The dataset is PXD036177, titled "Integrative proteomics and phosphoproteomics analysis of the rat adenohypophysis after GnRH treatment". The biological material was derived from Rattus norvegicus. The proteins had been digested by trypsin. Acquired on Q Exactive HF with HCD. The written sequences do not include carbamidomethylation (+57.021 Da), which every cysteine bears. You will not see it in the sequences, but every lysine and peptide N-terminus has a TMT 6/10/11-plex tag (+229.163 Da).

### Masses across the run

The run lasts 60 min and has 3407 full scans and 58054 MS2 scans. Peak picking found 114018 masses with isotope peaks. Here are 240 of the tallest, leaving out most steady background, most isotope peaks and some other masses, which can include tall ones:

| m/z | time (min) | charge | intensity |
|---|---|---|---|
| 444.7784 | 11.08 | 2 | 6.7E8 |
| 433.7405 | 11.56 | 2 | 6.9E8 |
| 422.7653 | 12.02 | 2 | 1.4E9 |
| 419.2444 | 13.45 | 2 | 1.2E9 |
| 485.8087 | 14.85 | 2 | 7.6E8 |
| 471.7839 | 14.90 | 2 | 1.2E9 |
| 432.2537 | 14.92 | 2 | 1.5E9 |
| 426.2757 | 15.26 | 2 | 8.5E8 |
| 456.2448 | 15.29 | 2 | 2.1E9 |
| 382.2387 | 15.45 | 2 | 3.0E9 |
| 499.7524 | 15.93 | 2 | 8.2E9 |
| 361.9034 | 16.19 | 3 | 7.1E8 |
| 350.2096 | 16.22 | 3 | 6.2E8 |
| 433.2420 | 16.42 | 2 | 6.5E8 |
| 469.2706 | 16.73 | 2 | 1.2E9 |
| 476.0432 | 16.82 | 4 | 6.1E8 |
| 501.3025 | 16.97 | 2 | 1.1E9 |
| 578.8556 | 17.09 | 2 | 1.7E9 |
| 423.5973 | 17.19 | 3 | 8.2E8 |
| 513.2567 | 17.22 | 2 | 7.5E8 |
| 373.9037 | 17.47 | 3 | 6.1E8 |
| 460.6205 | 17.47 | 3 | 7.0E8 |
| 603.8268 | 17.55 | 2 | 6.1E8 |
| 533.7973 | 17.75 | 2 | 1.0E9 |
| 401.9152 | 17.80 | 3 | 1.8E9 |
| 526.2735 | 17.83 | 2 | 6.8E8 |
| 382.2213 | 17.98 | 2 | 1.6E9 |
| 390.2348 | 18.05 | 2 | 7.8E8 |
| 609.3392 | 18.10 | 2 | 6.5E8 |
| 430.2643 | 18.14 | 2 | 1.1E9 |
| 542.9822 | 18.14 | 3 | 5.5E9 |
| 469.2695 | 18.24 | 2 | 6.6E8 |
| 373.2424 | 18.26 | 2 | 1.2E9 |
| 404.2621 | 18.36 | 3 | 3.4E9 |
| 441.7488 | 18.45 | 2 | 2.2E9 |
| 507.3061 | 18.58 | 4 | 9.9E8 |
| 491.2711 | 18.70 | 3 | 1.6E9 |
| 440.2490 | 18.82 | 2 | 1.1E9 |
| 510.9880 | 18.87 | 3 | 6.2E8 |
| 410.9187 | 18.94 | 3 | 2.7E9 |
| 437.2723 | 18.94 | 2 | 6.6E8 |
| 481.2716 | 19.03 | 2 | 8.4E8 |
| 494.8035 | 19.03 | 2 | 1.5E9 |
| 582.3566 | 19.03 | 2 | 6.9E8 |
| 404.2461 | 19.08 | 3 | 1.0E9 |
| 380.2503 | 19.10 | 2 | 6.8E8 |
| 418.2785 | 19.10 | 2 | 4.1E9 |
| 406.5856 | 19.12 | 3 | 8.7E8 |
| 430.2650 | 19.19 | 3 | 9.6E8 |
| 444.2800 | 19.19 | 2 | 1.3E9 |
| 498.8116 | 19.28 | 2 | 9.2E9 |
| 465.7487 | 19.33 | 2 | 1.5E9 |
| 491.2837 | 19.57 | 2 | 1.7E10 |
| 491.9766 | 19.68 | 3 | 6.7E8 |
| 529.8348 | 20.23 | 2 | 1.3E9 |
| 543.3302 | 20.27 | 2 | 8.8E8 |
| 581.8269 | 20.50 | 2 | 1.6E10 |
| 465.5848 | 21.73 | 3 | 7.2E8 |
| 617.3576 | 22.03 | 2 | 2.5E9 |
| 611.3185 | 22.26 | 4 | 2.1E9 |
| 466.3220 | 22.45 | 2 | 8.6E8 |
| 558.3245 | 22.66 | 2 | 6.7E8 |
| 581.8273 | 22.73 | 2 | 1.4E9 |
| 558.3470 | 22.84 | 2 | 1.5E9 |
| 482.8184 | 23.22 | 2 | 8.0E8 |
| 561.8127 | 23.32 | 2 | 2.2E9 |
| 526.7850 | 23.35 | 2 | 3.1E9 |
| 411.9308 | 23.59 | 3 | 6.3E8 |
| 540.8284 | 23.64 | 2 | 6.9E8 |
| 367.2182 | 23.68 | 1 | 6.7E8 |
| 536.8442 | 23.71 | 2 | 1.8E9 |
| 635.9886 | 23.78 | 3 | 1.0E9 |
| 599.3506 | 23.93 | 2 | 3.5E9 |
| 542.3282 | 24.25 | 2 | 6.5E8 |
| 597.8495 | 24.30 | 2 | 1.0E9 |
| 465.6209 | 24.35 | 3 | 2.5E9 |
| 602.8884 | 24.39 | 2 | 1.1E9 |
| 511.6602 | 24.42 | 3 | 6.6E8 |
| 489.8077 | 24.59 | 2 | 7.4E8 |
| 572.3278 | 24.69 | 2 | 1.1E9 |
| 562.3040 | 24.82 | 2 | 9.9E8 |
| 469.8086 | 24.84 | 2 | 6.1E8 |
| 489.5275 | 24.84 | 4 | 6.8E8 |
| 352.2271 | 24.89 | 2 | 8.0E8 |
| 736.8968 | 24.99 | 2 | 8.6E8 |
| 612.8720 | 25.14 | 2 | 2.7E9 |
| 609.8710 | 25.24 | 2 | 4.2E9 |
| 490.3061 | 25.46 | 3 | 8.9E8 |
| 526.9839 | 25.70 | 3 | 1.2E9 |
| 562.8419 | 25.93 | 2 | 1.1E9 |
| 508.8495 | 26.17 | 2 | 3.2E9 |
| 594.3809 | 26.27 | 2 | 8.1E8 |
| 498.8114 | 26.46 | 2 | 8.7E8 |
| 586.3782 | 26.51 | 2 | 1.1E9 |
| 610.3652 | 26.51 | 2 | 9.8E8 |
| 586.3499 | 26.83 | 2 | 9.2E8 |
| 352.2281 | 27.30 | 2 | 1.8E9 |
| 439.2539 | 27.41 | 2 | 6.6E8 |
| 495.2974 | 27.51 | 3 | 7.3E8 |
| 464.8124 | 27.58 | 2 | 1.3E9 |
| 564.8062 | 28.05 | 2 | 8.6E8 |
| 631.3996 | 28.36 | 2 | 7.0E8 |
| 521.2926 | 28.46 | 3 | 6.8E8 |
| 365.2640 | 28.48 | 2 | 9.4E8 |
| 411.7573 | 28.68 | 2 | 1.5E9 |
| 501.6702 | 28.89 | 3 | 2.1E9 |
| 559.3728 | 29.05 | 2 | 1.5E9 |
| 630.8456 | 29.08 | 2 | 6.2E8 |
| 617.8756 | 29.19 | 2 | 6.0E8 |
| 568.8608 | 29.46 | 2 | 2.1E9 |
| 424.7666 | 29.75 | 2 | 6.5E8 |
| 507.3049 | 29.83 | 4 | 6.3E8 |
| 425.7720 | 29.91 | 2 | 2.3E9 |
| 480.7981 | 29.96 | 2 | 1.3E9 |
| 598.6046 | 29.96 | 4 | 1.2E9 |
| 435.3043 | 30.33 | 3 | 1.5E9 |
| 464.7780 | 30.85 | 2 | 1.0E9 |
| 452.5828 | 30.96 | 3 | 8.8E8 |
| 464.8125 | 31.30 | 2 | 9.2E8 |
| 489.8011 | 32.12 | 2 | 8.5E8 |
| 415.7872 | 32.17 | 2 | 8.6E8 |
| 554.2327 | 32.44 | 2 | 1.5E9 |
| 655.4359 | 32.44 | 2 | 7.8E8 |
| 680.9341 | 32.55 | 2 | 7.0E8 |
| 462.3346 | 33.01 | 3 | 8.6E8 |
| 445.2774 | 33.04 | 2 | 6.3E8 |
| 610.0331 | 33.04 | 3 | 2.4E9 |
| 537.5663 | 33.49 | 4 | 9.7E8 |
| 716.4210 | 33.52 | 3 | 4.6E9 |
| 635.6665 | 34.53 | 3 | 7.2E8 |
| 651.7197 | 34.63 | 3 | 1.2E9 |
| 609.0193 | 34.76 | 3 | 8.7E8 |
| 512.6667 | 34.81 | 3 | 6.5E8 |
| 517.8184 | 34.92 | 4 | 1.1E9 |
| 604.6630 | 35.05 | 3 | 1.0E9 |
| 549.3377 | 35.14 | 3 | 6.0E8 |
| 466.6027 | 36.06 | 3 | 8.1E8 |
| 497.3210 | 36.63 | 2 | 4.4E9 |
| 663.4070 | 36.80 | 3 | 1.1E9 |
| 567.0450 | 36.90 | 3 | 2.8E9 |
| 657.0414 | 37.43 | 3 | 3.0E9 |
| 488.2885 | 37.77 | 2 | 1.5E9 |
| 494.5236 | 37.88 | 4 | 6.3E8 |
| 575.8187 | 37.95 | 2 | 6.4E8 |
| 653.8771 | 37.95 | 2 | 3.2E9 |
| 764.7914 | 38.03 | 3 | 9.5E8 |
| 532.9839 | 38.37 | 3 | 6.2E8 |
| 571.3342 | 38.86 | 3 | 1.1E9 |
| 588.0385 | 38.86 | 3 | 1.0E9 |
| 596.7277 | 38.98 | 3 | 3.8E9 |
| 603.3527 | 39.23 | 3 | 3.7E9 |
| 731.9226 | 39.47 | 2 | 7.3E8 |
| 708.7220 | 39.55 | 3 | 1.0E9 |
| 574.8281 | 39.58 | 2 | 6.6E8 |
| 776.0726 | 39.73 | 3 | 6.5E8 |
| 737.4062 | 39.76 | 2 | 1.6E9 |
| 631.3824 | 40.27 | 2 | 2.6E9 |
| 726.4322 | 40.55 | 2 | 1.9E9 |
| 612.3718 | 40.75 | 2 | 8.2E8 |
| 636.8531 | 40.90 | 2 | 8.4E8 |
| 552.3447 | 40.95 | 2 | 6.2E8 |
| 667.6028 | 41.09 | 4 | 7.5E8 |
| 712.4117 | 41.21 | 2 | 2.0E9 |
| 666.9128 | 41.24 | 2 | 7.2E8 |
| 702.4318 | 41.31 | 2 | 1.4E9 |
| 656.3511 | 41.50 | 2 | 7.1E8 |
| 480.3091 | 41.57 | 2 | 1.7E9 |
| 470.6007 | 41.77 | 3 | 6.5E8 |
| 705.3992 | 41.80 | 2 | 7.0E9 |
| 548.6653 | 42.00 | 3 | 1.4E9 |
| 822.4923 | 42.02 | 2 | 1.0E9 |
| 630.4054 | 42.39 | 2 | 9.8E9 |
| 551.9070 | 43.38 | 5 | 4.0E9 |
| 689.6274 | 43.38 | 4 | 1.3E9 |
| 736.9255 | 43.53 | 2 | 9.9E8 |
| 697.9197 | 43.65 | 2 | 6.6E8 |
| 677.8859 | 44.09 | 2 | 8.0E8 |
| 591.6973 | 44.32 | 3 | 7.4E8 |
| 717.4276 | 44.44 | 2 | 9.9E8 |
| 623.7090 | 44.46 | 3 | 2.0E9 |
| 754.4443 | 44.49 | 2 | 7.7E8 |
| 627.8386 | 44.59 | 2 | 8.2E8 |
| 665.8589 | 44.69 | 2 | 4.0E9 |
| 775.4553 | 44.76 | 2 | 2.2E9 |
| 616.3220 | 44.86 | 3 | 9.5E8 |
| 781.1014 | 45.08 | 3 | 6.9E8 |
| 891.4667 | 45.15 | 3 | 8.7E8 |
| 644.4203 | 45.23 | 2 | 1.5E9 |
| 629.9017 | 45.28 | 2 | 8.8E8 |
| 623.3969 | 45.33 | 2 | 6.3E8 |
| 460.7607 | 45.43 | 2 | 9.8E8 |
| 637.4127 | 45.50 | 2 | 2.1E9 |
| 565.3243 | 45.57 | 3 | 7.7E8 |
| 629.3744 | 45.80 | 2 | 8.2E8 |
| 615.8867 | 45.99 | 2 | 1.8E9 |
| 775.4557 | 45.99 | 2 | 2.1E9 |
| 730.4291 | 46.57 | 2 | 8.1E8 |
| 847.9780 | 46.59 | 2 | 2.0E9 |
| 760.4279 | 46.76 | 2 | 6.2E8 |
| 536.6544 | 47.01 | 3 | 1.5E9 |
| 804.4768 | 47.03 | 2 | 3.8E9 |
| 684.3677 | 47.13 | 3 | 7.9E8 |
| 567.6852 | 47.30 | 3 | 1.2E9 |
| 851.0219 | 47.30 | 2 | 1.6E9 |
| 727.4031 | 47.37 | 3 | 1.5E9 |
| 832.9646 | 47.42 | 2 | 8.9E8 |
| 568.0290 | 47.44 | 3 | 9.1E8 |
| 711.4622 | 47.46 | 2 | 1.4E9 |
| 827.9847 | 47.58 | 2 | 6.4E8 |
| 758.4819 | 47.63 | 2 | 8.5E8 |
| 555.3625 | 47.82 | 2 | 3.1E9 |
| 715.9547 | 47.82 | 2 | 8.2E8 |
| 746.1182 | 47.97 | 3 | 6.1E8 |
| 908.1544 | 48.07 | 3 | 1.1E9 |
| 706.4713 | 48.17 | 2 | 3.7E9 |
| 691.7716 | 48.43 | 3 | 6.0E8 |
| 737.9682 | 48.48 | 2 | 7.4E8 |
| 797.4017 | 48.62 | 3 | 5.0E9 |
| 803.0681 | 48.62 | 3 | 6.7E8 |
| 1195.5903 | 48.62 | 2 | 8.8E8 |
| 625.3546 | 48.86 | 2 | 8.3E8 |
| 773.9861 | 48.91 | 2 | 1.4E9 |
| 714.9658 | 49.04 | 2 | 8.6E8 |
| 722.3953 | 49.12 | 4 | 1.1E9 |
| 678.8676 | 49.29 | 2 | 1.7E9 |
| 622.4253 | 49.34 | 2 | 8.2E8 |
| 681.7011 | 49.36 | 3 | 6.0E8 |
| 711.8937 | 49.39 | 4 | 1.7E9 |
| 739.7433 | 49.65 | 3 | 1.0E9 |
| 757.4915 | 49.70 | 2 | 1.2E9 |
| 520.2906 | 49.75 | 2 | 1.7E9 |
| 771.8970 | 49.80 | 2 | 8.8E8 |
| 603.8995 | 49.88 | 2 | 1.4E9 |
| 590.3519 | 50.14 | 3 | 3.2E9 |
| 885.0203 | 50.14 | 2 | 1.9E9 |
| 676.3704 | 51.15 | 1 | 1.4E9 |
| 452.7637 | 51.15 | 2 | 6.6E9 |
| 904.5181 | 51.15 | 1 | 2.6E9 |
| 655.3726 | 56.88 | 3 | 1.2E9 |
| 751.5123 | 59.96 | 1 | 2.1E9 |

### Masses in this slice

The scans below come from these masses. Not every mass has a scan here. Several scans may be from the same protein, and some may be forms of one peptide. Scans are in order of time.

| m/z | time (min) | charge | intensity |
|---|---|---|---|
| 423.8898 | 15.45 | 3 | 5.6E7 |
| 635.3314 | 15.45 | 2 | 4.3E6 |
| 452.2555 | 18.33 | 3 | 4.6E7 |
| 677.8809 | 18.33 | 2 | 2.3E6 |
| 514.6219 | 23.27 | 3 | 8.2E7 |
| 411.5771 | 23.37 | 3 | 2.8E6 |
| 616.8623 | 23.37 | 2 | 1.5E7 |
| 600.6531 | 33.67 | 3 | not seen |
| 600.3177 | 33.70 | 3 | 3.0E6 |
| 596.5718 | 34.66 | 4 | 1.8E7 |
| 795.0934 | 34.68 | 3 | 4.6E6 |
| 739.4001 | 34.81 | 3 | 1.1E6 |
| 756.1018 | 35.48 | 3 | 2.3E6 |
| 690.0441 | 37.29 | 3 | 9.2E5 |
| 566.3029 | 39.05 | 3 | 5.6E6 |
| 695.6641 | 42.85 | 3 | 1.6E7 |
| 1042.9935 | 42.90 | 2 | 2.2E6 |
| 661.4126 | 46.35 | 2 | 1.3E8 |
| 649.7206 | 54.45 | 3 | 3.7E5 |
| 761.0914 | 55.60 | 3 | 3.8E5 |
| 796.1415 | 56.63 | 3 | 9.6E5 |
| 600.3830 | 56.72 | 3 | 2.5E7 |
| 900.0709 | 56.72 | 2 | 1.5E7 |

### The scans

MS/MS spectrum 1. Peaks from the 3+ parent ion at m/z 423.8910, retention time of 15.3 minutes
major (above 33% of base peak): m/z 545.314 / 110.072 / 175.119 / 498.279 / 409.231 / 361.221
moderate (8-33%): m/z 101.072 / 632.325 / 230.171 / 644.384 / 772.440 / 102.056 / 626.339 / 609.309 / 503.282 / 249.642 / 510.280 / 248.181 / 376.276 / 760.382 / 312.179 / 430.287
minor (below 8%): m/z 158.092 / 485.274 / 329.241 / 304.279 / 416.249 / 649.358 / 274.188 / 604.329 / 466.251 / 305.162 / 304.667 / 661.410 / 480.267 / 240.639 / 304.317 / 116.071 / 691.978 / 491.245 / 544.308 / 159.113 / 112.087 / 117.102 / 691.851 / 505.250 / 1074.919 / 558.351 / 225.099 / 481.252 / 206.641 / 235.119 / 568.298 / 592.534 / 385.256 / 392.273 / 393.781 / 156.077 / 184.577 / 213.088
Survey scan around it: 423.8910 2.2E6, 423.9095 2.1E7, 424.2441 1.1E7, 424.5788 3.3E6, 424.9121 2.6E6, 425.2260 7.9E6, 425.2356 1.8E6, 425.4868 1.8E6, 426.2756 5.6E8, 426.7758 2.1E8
Candidate sequences:
1. WSEQTPHR (0.99)
Source protein: Plasminogen (Plg, Q01177)
Fragment ions:
ion	m/z
immonium Q	101.072
immonium E	102.056
immonium H	110.072
immonium R-NH3	112.087
y1-NH3	158.092
y1	175.119
whole tag	230.171
y2	312.179
y3	409.231
b1	416.249
b2-H2O	485.274
b2	503.282
y4	510.280
a3	604.329
b3	632.325
b4	760.382

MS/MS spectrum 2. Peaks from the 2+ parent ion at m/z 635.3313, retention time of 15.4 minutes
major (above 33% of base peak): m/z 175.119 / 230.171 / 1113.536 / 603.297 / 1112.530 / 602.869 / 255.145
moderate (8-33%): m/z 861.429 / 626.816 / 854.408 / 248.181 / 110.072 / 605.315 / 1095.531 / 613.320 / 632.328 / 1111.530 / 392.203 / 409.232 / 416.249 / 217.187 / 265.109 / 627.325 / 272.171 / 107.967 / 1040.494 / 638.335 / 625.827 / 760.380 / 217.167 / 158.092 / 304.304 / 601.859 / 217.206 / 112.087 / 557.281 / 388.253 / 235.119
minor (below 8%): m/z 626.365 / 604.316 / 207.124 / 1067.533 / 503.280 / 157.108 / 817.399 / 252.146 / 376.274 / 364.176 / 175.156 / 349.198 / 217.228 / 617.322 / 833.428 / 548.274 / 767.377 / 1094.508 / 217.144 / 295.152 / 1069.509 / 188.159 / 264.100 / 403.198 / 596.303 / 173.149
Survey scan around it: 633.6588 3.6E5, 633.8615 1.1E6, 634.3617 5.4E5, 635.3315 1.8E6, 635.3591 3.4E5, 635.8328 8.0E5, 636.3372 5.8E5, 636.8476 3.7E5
The same neutral mass as scan 1, in a different charge state and at about the same time. The peaks in common include that scan's b1, b2, b3, b4, y1 and y3.
Candidate sequences:
1. WSEQTPHR (0.99)
Source protein: Plasminogen (Plg, Q01177)
Fragment ions:
ion	m/z
immonium H	110.072
immonium R-NH3	112.087
y1-H2O	157.108
y1-NH3	158.092
y1	175.119
whole tag	230.171
y2-NH3	295.152
a1	388.253
y3-NH3	392.203
y3	409.232
b1	416.249
b2	503.280
b7²⁺	548.274
parent-NH3²⁺	626.816
b3	632.328
y5	638.335
b4	760.380
y6	767.377
a5	833.428
y7	854.408
b5	861.429
b7	1095.531

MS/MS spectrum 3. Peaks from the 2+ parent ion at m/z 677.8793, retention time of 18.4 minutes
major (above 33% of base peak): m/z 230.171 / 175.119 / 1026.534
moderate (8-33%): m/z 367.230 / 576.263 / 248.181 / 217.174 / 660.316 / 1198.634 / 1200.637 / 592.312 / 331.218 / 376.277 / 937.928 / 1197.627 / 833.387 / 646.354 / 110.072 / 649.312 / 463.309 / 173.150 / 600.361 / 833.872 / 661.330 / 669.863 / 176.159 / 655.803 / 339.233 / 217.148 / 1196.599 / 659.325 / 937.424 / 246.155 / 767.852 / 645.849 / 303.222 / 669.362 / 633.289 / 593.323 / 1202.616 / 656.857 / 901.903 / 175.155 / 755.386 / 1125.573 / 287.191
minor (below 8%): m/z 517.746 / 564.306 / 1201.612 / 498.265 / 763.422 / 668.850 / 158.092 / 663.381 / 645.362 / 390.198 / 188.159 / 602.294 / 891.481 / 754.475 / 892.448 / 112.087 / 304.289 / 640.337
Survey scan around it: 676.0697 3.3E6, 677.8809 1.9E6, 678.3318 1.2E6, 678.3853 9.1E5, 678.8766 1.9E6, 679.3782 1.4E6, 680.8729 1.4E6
Candidate sequences:
1. SFQYHSK (0.90)
Source protein: Plasminogen (Plg, Q01177)
Fragment ions:
ion	m/z
immonium H	110.072
whole tag	230.171
y1	376.277
y2	463.309
y3	600.361
parent-NH3²⁺	669.362
parent-NH3²⁺ iso1	669.863
b4	755.386
y4	763.422
y5	891.481
b5	892.448

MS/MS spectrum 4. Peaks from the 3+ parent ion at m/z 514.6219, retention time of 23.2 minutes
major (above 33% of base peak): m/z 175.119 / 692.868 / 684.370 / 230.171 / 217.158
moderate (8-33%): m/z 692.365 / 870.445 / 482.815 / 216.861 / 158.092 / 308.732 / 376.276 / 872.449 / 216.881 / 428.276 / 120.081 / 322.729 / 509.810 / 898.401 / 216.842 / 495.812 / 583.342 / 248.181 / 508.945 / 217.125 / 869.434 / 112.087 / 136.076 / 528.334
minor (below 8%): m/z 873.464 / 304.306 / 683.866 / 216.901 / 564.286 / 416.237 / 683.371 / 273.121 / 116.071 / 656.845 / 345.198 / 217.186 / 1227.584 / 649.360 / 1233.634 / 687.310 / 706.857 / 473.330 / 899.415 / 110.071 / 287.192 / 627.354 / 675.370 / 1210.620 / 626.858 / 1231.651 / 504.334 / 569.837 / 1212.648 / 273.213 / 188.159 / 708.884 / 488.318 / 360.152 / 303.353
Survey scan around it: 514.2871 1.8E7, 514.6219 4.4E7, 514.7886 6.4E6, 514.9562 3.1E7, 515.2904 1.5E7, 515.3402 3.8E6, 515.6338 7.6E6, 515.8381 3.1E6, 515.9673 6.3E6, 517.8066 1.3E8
Candidate sequences:
1. GKPNYFSDR (0.99)
Source protein: RNA helicase (Ddx3y, A0A8I6A7A4)
Fragment ions:
ion	m/z
immonium R-NH3	112.087
immonium F	120.081
immonium Y	136.076
y1-NH3	158.092
y1	175.119
whole tag	230.171
y2-NH3	273.121
b1	287.192
b2²⁺	322.729
y3-NH3	360.152
b4²⁺	428.276
parent-NH3³⁺	508.945
b5²⁺	509.810
b6²⁺	583.342
b7²⁺	626.858
b7²⁺ iso1	627.354
b8-H2O²⁺	675.370
b8²⁺	684.370
y5	687.310
y7	898.401

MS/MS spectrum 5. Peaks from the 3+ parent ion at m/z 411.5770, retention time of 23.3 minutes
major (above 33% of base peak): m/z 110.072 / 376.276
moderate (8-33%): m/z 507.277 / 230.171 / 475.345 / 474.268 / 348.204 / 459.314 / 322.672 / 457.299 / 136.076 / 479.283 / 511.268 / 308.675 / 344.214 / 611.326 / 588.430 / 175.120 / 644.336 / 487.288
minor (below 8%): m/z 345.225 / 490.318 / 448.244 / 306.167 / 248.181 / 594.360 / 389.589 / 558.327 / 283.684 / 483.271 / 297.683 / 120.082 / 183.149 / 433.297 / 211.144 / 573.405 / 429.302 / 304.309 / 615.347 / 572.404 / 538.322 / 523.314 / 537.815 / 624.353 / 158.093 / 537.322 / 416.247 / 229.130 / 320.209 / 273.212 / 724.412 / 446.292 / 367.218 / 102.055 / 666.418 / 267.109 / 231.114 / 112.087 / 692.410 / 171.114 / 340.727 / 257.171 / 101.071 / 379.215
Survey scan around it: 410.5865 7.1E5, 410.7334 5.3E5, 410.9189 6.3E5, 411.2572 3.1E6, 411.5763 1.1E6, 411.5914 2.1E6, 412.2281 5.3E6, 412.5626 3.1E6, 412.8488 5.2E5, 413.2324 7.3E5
Candidate sequences:
1. WAAGQNK (0.85)
Source protein: Endothelial differentiation-related factor 1 (Edf1, P69736)
Fragment ions:
ion	m/z
immonium Q	101.071
whole tag	230.171
y1	376.276
b1	416.247
b2	487.288
y2	490.318
b3	558.327
b4	615.347

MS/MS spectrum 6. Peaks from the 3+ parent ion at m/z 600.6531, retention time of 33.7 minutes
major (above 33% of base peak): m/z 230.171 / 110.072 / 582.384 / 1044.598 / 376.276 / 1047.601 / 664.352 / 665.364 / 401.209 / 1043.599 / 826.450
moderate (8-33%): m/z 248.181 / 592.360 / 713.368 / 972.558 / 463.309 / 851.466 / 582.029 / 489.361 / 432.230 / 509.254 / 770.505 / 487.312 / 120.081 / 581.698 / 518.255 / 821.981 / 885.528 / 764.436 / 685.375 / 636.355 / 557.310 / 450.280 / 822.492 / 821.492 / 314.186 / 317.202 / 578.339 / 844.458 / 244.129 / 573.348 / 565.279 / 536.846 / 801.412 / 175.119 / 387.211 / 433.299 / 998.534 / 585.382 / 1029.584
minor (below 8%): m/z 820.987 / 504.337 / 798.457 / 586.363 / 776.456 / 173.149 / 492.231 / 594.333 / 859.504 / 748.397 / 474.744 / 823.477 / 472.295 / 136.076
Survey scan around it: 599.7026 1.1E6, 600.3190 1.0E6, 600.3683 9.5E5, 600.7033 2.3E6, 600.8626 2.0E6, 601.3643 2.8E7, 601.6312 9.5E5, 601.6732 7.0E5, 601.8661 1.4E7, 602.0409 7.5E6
Candidate sequences:
1. YDGVHFSVSDSK picked at isotope +1 (0.99)
Source protein: [histone H3]-lysine(4) N-methyltransferase (Setd1a, A0A0G2K6T6)
Fragment ions:
ion	m/z
immonium H	110.072
immonium F	120.081
immonium Y	136.076
whole tag	230.171
y1	376.276
b5²⁺	401.209
y2	463.309
b6²⁺	474.744
b7-H2O²⁺	509.254
b7²⁺	518.255
b3	565.279
y3	578.339
a4	636.355
b4	664.352
y4	665.364
y5	764.436
b5	801.412
y6	851.466
y7	998.534

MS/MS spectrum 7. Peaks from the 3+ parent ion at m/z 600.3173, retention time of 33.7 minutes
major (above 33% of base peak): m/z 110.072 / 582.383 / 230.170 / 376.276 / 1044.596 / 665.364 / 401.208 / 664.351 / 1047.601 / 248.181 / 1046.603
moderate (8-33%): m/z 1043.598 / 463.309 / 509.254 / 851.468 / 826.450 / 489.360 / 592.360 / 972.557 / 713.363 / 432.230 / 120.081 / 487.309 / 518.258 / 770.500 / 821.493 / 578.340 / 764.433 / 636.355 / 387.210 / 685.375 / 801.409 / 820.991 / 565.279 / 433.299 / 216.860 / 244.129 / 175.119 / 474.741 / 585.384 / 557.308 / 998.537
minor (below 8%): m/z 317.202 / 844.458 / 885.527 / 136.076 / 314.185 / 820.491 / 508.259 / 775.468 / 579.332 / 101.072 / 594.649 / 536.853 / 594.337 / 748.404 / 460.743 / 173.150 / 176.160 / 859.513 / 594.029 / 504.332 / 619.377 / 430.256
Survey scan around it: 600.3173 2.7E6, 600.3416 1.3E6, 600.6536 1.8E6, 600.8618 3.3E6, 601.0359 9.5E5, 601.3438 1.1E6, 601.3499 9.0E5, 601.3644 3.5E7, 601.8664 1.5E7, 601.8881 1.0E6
Candidate sequences:
1. YDGVHFSVSDSK (0.99)
Source protein: [histone H3]-lysine(4) N-methyltransferase (Setd1a, A0A0G2K6T6)
Fragment ions:
ion	m/z
immonium H	110.072
immonium F	120.081
immonium Y	136.076
whole tag	230.170
y1	376.276
b5²⁺	401.208
y2	463.309
b6²⁺	474.741
b2	508.259
b7-H2O²⁺	509.254
b7²⁺	518.258
b3	565.279
y3	578.340
parent-NH3³⁺	594.649
a4	636.355
b4	664.351
y4	665.364
y5	764.433
b5	801.409
y6	851.468
y7	998.537

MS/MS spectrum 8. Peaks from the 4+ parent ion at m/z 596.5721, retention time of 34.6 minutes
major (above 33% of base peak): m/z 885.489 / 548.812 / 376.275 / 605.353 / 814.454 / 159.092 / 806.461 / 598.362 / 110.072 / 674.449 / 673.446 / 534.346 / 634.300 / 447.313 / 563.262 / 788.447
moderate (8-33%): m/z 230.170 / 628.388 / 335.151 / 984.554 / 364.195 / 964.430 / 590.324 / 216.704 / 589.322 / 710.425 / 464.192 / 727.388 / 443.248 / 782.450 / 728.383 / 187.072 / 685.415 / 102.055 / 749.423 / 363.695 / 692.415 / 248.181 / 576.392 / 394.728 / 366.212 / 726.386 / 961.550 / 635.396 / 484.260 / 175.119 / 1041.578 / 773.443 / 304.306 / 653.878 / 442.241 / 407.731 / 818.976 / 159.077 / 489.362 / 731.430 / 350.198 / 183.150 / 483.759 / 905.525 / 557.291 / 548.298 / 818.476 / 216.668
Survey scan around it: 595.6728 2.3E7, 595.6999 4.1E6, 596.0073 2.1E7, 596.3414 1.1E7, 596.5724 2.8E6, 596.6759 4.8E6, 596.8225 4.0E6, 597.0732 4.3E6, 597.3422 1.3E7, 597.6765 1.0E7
Candidate sequences:
1. HKQEDIPISGWAVECR (0.99)
Source protein: Propionyl-CoA carboxylase alpha chain, mitochondrial (Pcca, A0A8I6A8G9)
Fragment ions:
ion	m/z
immonium E	102.055
immonium H	110.072
immonium W	159.092
y1	175.119
whole tag	230.170
y2	335.151
b5³⁺	366.212
y3	464.192
b5²⁺	548.812
y4	563.262
b6²⁺	605.353
y5	634.300
b7²⁺	653.878
b8²⁺	710.425
b10-H2O²⁺	773.443
b10²⁺	782.450
y8	964.430
Looks chimeric with: LEGVGEAVGGGTSAK [z=3] - y1 376.275, y2 447.313, y3 534.346, b4 628.388, y4 635.396, y5 692.415, y7 806.461, b6 814.454, b7 885.489, y8 905.525, b8 984.554, b9 1041.578

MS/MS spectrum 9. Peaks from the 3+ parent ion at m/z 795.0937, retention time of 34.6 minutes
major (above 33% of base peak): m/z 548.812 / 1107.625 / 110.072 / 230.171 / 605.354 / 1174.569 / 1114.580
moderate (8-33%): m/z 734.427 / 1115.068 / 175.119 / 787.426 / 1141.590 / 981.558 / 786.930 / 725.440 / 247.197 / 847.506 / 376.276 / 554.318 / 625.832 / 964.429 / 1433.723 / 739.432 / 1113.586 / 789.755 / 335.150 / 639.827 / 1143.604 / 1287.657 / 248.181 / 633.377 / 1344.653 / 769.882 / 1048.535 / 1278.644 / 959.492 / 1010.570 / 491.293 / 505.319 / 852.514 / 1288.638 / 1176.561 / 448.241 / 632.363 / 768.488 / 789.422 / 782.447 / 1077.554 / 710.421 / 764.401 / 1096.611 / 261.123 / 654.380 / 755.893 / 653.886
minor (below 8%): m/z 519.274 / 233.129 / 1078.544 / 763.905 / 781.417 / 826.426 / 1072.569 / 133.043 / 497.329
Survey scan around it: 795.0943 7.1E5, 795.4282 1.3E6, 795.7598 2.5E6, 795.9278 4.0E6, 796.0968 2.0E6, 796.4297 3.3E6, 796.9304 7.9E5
Same neutral mass as scan 8, at another charge and at about the same time. Recurring here: scan 8's b5²⁺, b6²⁺, b7²⁺, b8²⁺, b10²⁺, y1, y2 and y8.
Candidate sequences:
1. HKQEDIPISGWAVECR (0.99)
Source protein: Propionyl-CoA carboxylase alpha chain, mitochondrial (Pcca, A0A8I6A8G9)
Fragment ions:
ion	m/z
immonium H	110.072
immonium C(cam)	133.043
y1	175.119
whole tag	230.171
y2	335.150
b4²⁺	491.293
b5²⁺	548.812
b6²⁺	605.354
b7²⁺	653.886
b8²⁺	710.421
b10²⁺	782.447
parent-NH3³⁺	789.422
parent-NH3³⁺ iso1	789.755
y8	964.429
b5	1096.611
y10	1174.569
y11	1287.657

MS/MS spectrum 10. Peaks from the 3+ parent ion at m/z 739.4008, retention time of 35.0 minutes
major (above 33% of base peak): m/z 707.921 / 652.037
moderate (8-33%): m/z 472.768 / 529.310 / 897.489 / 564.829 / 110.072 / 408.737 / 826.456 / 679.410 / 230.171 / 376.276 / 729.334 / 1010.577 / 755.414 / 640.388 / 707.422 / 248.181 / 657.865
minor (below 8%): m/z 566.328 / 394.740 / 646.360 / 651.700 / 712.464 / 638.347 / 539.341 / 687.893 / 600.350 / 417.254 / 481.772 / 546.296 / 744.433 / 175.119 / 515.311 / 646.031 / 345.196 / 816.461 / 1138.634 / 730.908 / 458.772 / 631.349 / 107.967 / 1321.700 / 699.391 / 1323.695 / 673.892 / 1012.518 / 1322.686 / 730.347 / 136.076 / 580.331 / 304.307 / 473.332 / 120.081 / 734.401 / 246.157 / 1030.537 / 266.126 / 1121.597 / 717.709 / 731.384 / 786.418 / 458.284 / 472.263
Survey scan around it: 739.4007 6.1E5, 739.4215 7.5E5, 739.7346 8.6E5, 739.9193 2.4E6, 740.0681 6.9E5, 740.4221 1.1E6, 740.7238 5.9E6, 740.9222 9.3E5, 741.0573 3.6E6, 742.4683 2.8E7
Candidate sequences:
1. RNPHIDEIGLIPCPEAR (0.99)
Source protein: Protein prenyltransferase alpha subunit repeat containing 1, isoform CRA_b (Ptar1, A6I0N9)
Fragment ions:
ion	m/z
immonium H	110.072
y1	175.119
whole tag	230.171
y2	246.157
b6-H2O²⁺	472.768
b6²⁺	481.772
b7²⁺	546.296
b9²⁺	631.349
b10²⁺	687.893
y6	729.334
b11²⁺	744.433
y9	1012.518

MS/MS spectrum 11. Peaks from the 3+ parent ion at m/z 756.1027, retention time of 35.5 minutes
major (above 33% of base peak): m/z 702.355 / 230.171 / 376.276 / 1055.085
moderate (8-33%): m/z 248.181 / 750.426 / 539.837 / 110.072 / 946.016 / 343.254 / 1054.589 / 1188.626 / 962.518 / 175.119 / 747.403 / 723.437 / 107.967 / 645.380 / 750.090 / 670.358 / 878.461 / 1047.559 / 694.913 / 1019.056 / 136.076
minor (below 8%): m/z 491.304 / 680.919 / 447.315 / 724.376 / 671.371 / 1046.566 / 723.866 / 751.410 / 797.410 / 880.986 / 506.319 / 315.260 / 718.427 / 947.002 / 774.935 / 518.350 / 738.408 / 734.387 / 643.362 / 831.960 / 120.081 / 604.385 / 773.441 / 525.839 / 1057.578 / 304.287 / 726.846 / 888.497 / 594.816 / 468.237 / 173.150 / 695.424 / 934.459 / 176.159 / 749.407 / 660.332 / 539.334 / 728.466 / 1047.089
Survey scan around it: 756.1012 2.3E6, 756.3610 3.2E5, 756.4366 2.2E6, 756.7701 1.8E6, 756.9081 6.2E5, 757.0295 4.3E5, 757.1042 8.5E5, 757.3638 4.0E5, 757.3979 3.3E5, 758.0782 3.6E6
Candidate sequences:
1. LYSQKPNVCNLDK (0.99)
Source protein: Nucleic acid dioxygenase ALKBH1 (Alkbh1, D3Z8W2)
Fragment ions:
ion	m/z
immonium Y	136.076
whole tag	230.171
a1	315.260
b1	343.254
y1	376.276
y2	491.304
b2	506.319
b5²⁺	539.837
y8²⁺	594.816
y3	604.385
b7²⁺	645.380
b8²⁺	694.913
y4	718.427
parent-H2O³⁺	750.090
parent-NH3³⁺	750.426
y9²⁺	773.441
b9²⁺	774.935
b10²⁺	831.960
y5	878.461
y11²⁺	880.986
b11²⁺	888.497
b12²⁺	946.016
y12²⁺	962.518
y8	1188.626

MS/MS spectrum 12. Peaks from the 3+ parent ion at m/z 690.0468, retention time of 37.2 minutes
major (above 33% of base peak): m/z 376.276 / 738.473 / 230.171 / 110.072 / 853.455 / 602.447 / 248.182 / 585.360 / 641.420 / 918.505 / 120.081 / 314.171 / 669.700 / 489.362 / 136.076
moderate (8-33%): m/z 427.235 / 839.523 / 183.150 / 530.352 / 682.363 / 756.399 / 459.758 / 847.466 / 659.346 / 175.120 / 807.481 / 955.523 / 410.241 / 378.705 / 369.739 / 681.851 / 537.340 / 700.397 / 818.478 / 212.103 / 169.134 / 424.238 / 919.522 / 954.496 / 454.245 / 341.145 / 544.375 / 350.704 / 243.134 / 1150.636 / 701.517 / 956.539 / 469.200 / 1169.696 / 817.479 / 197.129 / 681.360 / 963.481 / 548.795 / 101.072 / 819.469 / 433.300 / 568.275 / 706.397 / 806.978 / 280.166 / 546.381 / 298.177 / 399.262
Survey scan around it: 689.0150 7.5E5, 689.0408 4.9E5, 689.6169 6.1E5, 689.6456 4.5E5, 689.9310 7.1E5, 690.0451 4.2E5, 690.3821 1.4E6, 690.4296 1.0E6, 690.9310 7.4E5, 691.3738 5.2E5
Candidate sequences:
1. VHAYFAPVTPPPSVGGSR (0.99)
Source protein: F-box and leucine-rich repeat protein 20 (Fbxl20, A0ABK0LPF2)
Fragment ions:
ion	m/z
immonium H	110.072
immonium F	120.081
immonium Y	136.076
y1	175.120
whole tag	230.171
int. PVT-H2O	280.166
int. PVT	298.177
b4²⁺	350.704
y8²⁺	378.705
b5²⁺	424.238
y9²⁺	427.235
b6²⁺	459.758
b3	537.340
y7	659.346
b4	700.397
y8	756.399
a5	819.469
b5	847.466
y9	853.455
b6	918.505
y10	954.496
y12	1150.636

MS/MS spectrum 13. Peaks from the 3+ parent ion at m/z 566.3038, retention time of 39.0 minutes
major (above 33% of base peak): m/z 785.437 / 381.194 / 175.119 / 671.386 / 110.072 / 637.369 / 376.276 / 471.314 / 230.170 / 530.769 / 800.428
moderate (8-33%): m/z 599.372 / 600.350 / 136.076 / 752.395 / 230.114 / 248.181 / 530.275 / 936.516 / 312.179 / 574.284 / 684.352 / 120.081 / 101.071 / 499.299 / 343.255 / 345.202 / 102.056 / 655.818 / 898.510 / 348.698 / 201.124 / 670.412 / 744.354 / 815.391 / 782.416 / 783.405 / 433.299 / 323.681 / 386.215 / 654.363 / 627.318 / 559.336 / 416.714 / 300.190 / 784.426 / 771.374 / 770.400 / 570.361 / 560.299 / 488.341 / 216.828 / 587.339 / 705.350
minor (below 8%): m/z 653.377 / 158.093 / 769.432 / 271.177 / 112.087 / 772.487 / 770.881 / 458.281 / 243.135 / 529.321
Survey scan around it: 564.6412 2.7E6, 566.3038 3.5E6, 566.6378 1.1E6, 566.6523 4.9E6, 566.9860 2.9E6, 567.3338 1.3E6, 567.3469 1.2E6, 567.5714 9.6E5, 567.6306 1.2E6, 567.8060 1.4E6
Candidate sequences:
1. RMEDALDSYVIR (0.99)
Source protein: Propionyl-CoA carboxylase alpha chain, mitochondrial (Pcca, A0A8I6A8G9)
Fragment ions:
ion	m/z
immonium E	102.056
immonium R-NH3	112.087
immonium Y	136.076
y1-NH3	158.093
y1	175.119
whole tag	230.170
y2-NH3	271.177
b3²⁺	323.681
b4²⁺	381.194
b5²⁺	416.714
b2-H2O	499.299
b7²⁺	530.769
parent-H2O³⁺	560.299
b8²⁺	574.284
y5	637.369
b9²⁺	655.818
b10²⁺	705.350
b4-NH3	744.354
y6	752.395
b5-NH3	815.391
y8	936.516

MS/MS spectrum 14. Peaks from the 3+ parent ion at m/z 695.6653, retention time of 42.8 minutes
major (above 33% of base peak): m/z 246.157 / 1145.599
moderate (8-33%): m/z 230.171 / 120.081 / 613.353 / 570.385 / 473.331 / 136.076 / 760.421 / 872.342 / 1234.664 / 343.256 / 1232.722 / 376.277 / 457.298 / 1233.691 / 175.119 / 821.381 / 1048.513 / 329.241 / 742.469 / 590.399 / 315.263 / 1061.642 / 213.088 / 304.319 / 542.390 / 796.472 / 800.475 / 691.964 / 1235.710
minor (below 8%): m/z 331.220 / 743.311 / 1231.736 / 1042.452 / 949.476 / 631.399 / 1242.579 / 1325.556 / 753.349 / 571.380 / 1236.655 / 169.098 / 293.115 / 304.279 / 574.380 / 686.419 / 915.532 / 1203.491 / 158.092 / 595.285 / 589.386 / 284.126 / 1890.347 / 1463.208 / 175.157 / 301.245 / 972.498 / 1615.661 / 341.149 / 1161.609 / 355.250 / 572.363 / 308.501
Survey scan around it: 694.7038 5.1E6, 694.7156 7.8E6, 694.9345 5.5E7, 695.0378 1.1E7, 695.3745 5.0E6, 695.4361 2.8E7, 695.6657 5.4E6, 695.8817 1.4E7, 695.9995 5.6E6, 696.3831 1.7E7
Candidate sequences:
1. TPANFPDAGLEMNYCR (0.90)
Source protein: Plasminogen (Plg, Q01177)
Fragment ions:
ion	m/z
immonium F	120.081
immonium Y	136.076
y1-NH3	158.092
y1	175.119
whole tag	230.171
b1	331.220
b4	613.353
b5	760.421
y6	872.342
b7	972.498
y8	1042.452
y11	1325.556

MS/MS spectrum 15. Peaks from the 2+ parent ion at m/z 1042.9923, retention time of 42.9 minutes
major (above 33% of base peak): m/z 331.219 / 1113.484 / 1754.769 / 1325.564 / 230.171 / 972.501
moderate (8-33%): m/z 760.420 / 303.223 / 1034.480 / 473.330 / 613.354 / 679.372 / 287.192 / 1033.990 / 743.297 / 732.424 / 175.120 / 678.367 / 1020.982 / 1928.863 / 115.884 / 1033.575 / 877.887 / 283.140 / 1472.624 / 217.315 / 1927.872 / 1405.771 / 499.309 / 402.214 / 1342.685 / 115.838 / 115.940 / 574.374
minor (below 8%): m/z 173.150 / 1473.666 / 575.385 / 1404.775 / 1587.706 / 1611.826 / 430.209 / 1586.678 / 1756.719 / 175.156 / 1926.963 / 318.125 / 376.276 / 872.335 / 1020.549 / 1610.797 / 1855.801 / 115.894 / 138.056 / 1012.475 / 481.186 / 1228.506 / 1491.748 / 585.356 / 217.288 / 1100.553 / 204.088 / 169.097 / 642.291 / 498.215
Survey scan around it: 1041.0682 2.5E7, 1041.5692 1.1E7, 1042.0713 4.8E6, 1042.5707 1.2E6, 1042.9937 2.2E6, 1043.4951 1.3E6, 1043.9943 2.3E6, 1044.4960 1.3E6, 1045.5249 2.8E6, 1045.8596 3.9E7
The same neutral mass as scan 14, at another charge and at about the same time. Recurring here: that scan's b1, b4, b5, b7, y1, y6 and y11.
Candidate sequences:
1. TPANFPDAGLEMNYCR (0.99)
Source protein: Plasminogen (Plg, Q01177)
Fragment ions:
ion	m/z
int. PA	169.097
y1	175.120
whole tag	230.171
int. PAN	283.140
a1	303.223
y2-NH3	318.125
b1	331.219
int. PANF	430.209
y3-NH3	481.186
y3	498.215
b3	499.309
a4	585.356
b4	613.354
int. PANFPD	642.291
a5	732.424
y5	743.297
b5	760.420
y6	872.335
y15²⁺	877.887
b7	972.501
parent-H2O²⁺	1033.990
parent-NH3²⁺	1034.480
b9	1100.553
y9	1113.484
y10	1228.506
y11	1325.564
b11	1342.685
y12	1472.624
y13	1586.678
y15	1754.769

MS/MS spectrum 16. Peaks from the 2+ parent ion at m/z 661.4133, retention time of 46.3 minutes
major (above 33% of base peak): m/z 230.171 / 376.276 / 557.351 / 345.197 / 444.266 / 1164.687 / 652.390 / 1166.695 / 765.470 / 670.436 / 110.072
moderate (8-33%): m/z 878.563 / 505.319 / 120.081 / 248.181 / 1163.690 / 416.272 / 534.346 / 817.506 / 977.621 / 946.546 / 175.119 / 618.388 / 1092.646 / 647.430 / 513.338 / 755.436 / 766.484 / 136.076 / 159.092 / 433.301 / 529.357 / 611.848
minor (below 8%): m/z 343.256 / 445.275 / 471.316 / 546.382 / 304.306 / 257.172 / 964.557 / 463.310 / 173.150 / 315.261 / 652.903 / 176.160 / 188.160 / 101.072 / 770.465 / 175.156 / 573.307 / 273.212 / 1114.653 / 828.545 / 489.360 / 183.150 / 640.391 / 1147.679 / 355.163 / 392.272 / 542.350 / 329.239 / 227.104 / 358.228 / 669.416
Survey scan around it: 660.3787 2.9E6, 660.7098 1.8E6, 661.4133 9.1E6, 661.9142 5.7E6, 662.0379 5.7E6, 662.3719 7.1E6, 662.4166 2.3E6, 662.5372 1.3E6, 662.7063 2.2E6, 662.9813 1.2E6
Candidate sequences:
1. DVILFEK (0.99)
Source protein: Plasminogen (Plg, Q01177)
Fragment ions:
ion	m/z
immonium F	120.081
whole tag	230.171
b1	345.197
y1	376.276
a2	416.272
b2	444.266
y2	505.319
a3	529.357
b3	557.351
y3	652.390
parent-NH3²⁺	652.903
b4	670.436
y4	765.470
b5	817.506
y5	878.563
b6	946.546
y6	977.621

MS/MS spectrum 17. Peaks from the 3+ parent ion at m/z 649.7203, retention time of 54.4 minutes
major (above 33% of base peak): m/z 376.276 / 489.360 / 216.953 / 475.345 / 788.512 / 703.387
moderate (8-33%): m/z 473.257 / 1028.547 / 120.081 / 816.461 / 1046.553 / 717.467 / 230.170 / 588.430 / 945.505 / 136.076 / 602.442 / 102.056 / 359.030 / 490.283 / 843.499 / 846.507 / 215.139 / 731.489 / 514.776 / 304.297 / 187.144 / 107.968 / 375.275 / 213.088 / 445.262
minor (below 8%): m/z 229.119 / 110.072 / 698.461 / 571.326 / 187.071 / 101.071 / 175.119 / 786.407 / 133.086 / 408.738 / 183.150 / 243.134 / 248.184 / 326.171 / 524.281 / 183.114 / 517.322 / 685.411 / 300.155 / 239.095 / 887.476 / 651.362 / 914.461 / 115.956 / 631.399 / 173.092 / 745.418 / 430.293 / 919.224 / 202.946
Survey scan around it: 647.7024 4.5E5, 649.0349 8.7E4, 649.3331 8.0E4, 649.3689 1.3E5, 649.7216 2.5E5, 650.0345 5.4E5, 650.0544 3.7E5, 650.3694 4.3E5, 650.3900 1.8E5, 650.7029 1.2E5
Candidate sequences:
1. SISADIETIGEILK (0.99)
Source protein: Heterogeneous nuclear ribonucleoprotein K (Hnrnpk, P61980)
Fragment ions:
ion	m/z
immonium E	102.056
int. AD	187.071
int. TI-CO	187.144
int. TI	215.139
int. DI	229.119
whole tag	230.170
int. IE	243.134
int. ADI	300.155
y1	376.276
b2	430.293
y2	489.360
b3	517.322
y3	602.442
b5	703.387
y4	731.489
y5	788.512
b6	816.461
b7	945.505
b8-H2O	1028.547
b8	1046.553

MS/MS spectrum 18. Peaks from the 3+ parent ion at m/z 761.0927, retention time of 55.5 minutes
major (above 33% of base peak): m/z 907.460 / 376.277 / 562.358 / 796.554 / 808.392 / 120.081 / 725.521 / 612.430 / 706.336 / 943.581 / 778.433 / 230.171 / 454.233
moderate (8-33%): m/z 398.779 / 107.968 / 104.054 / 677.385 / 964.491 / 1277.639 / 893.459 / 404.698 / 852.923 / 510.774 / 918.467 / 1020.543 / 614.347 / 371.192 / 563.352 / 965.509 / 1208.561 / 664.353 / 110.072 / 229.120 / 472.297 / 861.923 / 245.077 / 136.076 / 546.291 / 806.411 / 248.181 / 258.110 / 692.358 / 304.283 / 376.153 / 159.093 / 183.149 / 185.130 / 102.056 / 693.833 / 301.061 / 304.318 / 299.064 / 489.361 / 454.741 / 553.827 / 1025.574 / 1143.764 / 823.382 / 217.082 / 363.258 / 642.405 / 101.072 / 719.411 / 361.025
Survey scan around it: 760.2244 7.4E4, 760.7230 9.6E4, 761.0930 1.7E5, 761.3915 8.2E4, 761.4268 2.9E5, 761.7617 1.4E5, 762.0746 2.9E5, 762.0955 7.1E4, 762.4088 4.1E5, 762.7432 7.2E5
Candidate sequences: no peptide assigned

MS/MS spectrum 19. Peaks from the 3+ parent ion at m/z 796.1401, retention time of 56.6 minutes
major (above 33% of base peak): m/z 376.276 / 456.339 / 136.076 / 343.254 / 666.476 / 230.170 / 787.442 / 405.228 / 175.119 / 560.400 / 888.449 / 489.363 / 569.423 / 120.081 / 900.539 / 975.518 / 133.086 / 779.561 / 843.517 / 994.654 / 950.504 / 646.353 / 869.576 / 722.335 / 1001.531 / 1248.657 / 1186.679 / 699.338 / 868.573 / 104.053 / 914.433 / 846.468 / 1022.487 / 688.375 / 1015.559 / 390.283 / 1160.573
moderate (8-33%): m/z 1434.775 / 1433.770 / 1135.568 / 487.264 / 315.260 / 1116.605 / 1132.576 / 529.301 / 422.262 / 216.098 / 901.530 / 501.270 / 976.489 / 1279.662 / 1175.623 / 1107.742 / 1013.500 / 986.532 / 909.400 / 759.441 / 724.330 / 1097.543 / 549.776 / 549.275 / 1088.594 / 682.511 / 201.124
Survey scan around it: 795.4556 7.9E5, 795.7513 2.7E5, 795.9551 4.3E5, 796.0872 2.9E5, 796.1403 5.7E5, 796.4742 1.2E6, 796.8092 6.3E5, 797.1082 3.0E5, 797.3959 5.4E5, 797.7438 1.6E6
Candidate sequences:
1. LLPILSQIYTDGPGEALK (0.99)
Source protein: RNA helicase (Ddx3y, A0A8I6A7A4)
Fragment ions:
ion	m/z
immonium Y	136.076
whole tag	230.170
a1	315.260
b1	343.254
y1	376.276
y6²⁺	422.262
b2	456.339
y2	489.363
y3	560.400
b4	666.476
y11-NH3²⁺	688.375
b5	779.561
y6	843.517
y7	900.539
b7	994.654
y8	1015.559
b8	1107.742
y9	1116.605
y10	1279.662

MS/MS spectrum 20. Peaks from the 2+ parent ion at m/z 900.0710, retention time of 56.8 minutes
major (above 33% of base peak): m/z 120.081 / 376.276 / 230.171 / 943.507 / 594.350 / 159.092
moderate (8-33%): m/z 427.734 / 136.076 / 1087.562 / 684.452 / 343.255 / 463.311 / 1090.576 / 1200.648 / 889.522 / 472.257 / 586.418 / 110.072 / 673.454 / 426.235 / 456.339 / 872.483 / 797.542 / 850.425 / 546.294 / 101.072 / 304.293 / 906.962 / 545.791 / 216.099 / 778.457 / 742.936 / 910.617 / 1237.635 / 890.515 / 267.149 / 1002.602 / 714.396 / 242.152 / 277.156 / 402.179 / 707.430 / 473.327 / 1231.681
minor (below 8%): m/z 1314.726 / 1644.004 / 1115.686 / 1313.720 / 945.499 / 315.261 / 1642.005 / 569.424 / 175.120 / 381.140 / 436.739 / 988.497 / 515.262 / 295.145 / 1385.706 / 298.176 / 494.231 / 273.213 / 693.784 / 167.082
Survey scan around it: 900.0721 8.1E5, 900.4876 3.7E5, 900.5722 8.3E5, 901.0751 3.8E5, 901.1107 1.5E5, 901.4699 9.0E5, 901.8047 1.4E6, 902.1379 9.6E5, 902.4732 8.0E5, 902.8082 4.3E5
Candidate sequences:
1. IILDLISESPIK (0.99)
Source protein: Heterogeneous nuclear ribonucleoprotein K (Hnrnpk, P61980)
Fragment ions:
ion	m/z
whole tag	230.171
int. SPI	298.176
a1	315.261
b1	343.255
y1	376.276
b2	456.339
b3	569.424
y3	586.418
y4	673.454
b4	684.452
b5	797.542
y6-NH3	872.483
y6	889.522
b6	910.617
y7	1002.602
y8	1115.686

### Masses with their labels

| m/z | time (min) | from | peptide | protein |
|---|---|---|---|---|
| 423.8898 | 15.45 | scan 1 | WSEQTPHR | Plg |
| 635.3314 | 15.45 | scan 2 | WSEQTPHR | Plg |
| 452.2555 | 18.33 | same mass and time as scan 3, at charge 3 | SFQYHSK | Plg |
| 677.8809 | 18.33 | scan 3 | SFQYHSK | Plg |
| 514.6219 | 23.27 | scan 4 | GKPNYFSDR | Ddx3y |
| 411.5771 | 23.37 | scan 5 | WAAGQNK | Edf1 |
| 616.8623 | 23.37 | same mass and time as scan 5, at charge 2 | WAAGQNK | Edf1 |
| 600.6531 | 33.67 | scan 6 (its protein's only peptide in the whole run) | YDGVHFSVSDSK picked at isotope +1 | Setd1a (rests on one peptide) |
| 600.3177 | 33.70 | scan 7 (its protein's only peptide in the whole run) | YDGVHFSVSDSK | Setd1a (rests on one peptide) |
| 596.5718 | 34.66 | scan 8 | HKQEDIPISGWAVECR | Pcca |
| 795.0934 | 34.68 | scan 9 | HKQEDIPISGWAVECR | Pcca |
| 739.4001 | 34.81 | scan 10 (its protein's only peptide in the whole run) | RNPHIDEIGLIPCPEAR | Ptar1 (rests on one peptide) |
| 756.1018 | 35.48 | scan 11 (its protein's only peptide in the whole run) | LYSQKPNVCNLDK | Alkbh1 (rests on one peptide) |
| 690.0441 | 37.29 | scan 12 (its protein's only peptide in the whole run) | VHAYFAPVTPPPSVGGSR | Fbxl20 (rests on one peptide) |
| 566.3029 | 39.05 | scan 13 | RMEDALDSYVIR | Pcca |
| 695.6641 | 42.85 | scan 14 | TPANFPDAGLEMNYCR | Plg |
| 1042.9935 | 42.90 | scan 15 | TPANFPDAGLEMNYCR | Plg |
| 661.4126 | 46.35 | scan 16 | DVILFEK | Plg |
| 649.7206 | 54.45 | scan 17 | SISADIETIGEILK | Hnrnpk |
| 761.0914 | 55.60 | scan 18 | unlabelled | - |
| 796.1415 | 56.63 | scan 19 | LLPILSQIYTDGPGEALK | Ddx3y |
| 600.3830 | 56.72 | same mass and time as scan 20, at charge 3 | IILDLISESPIK | Hnrnpk |
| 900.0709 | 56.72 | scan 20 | IILDLISESPIK | Hnrnpk |

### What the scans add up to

- Scans 1, 2, 3, 14, 15 and 16: 4 peptides of Plasminogen (Plg, Q01177). These scans cover residues 63-69, 90-96, 299-306 and 411-426 of its 812 residues.
- Scans 4 and 19: 2 peptides of RNA helicase (Ddx3y, A0A8I6A7A4). These scans cover residues 74-82 and 228-245 of its 674 residues.
- Scans 8, 9 and 13: 2 peptides of Propionyl-CoA carboxylase alpha chain, mitochondrial (Pcca, A0A8I6A8G9). These scans cover residues 395-410 and 476-487 of its 739 residues.
- Scans 17 and 20: 2 peptides of Heterogeneous nuclear ribonucleoprotein K (Hnrnpk, P61980). These scans cover residues 89-102 and 208-219 of its 463 residues.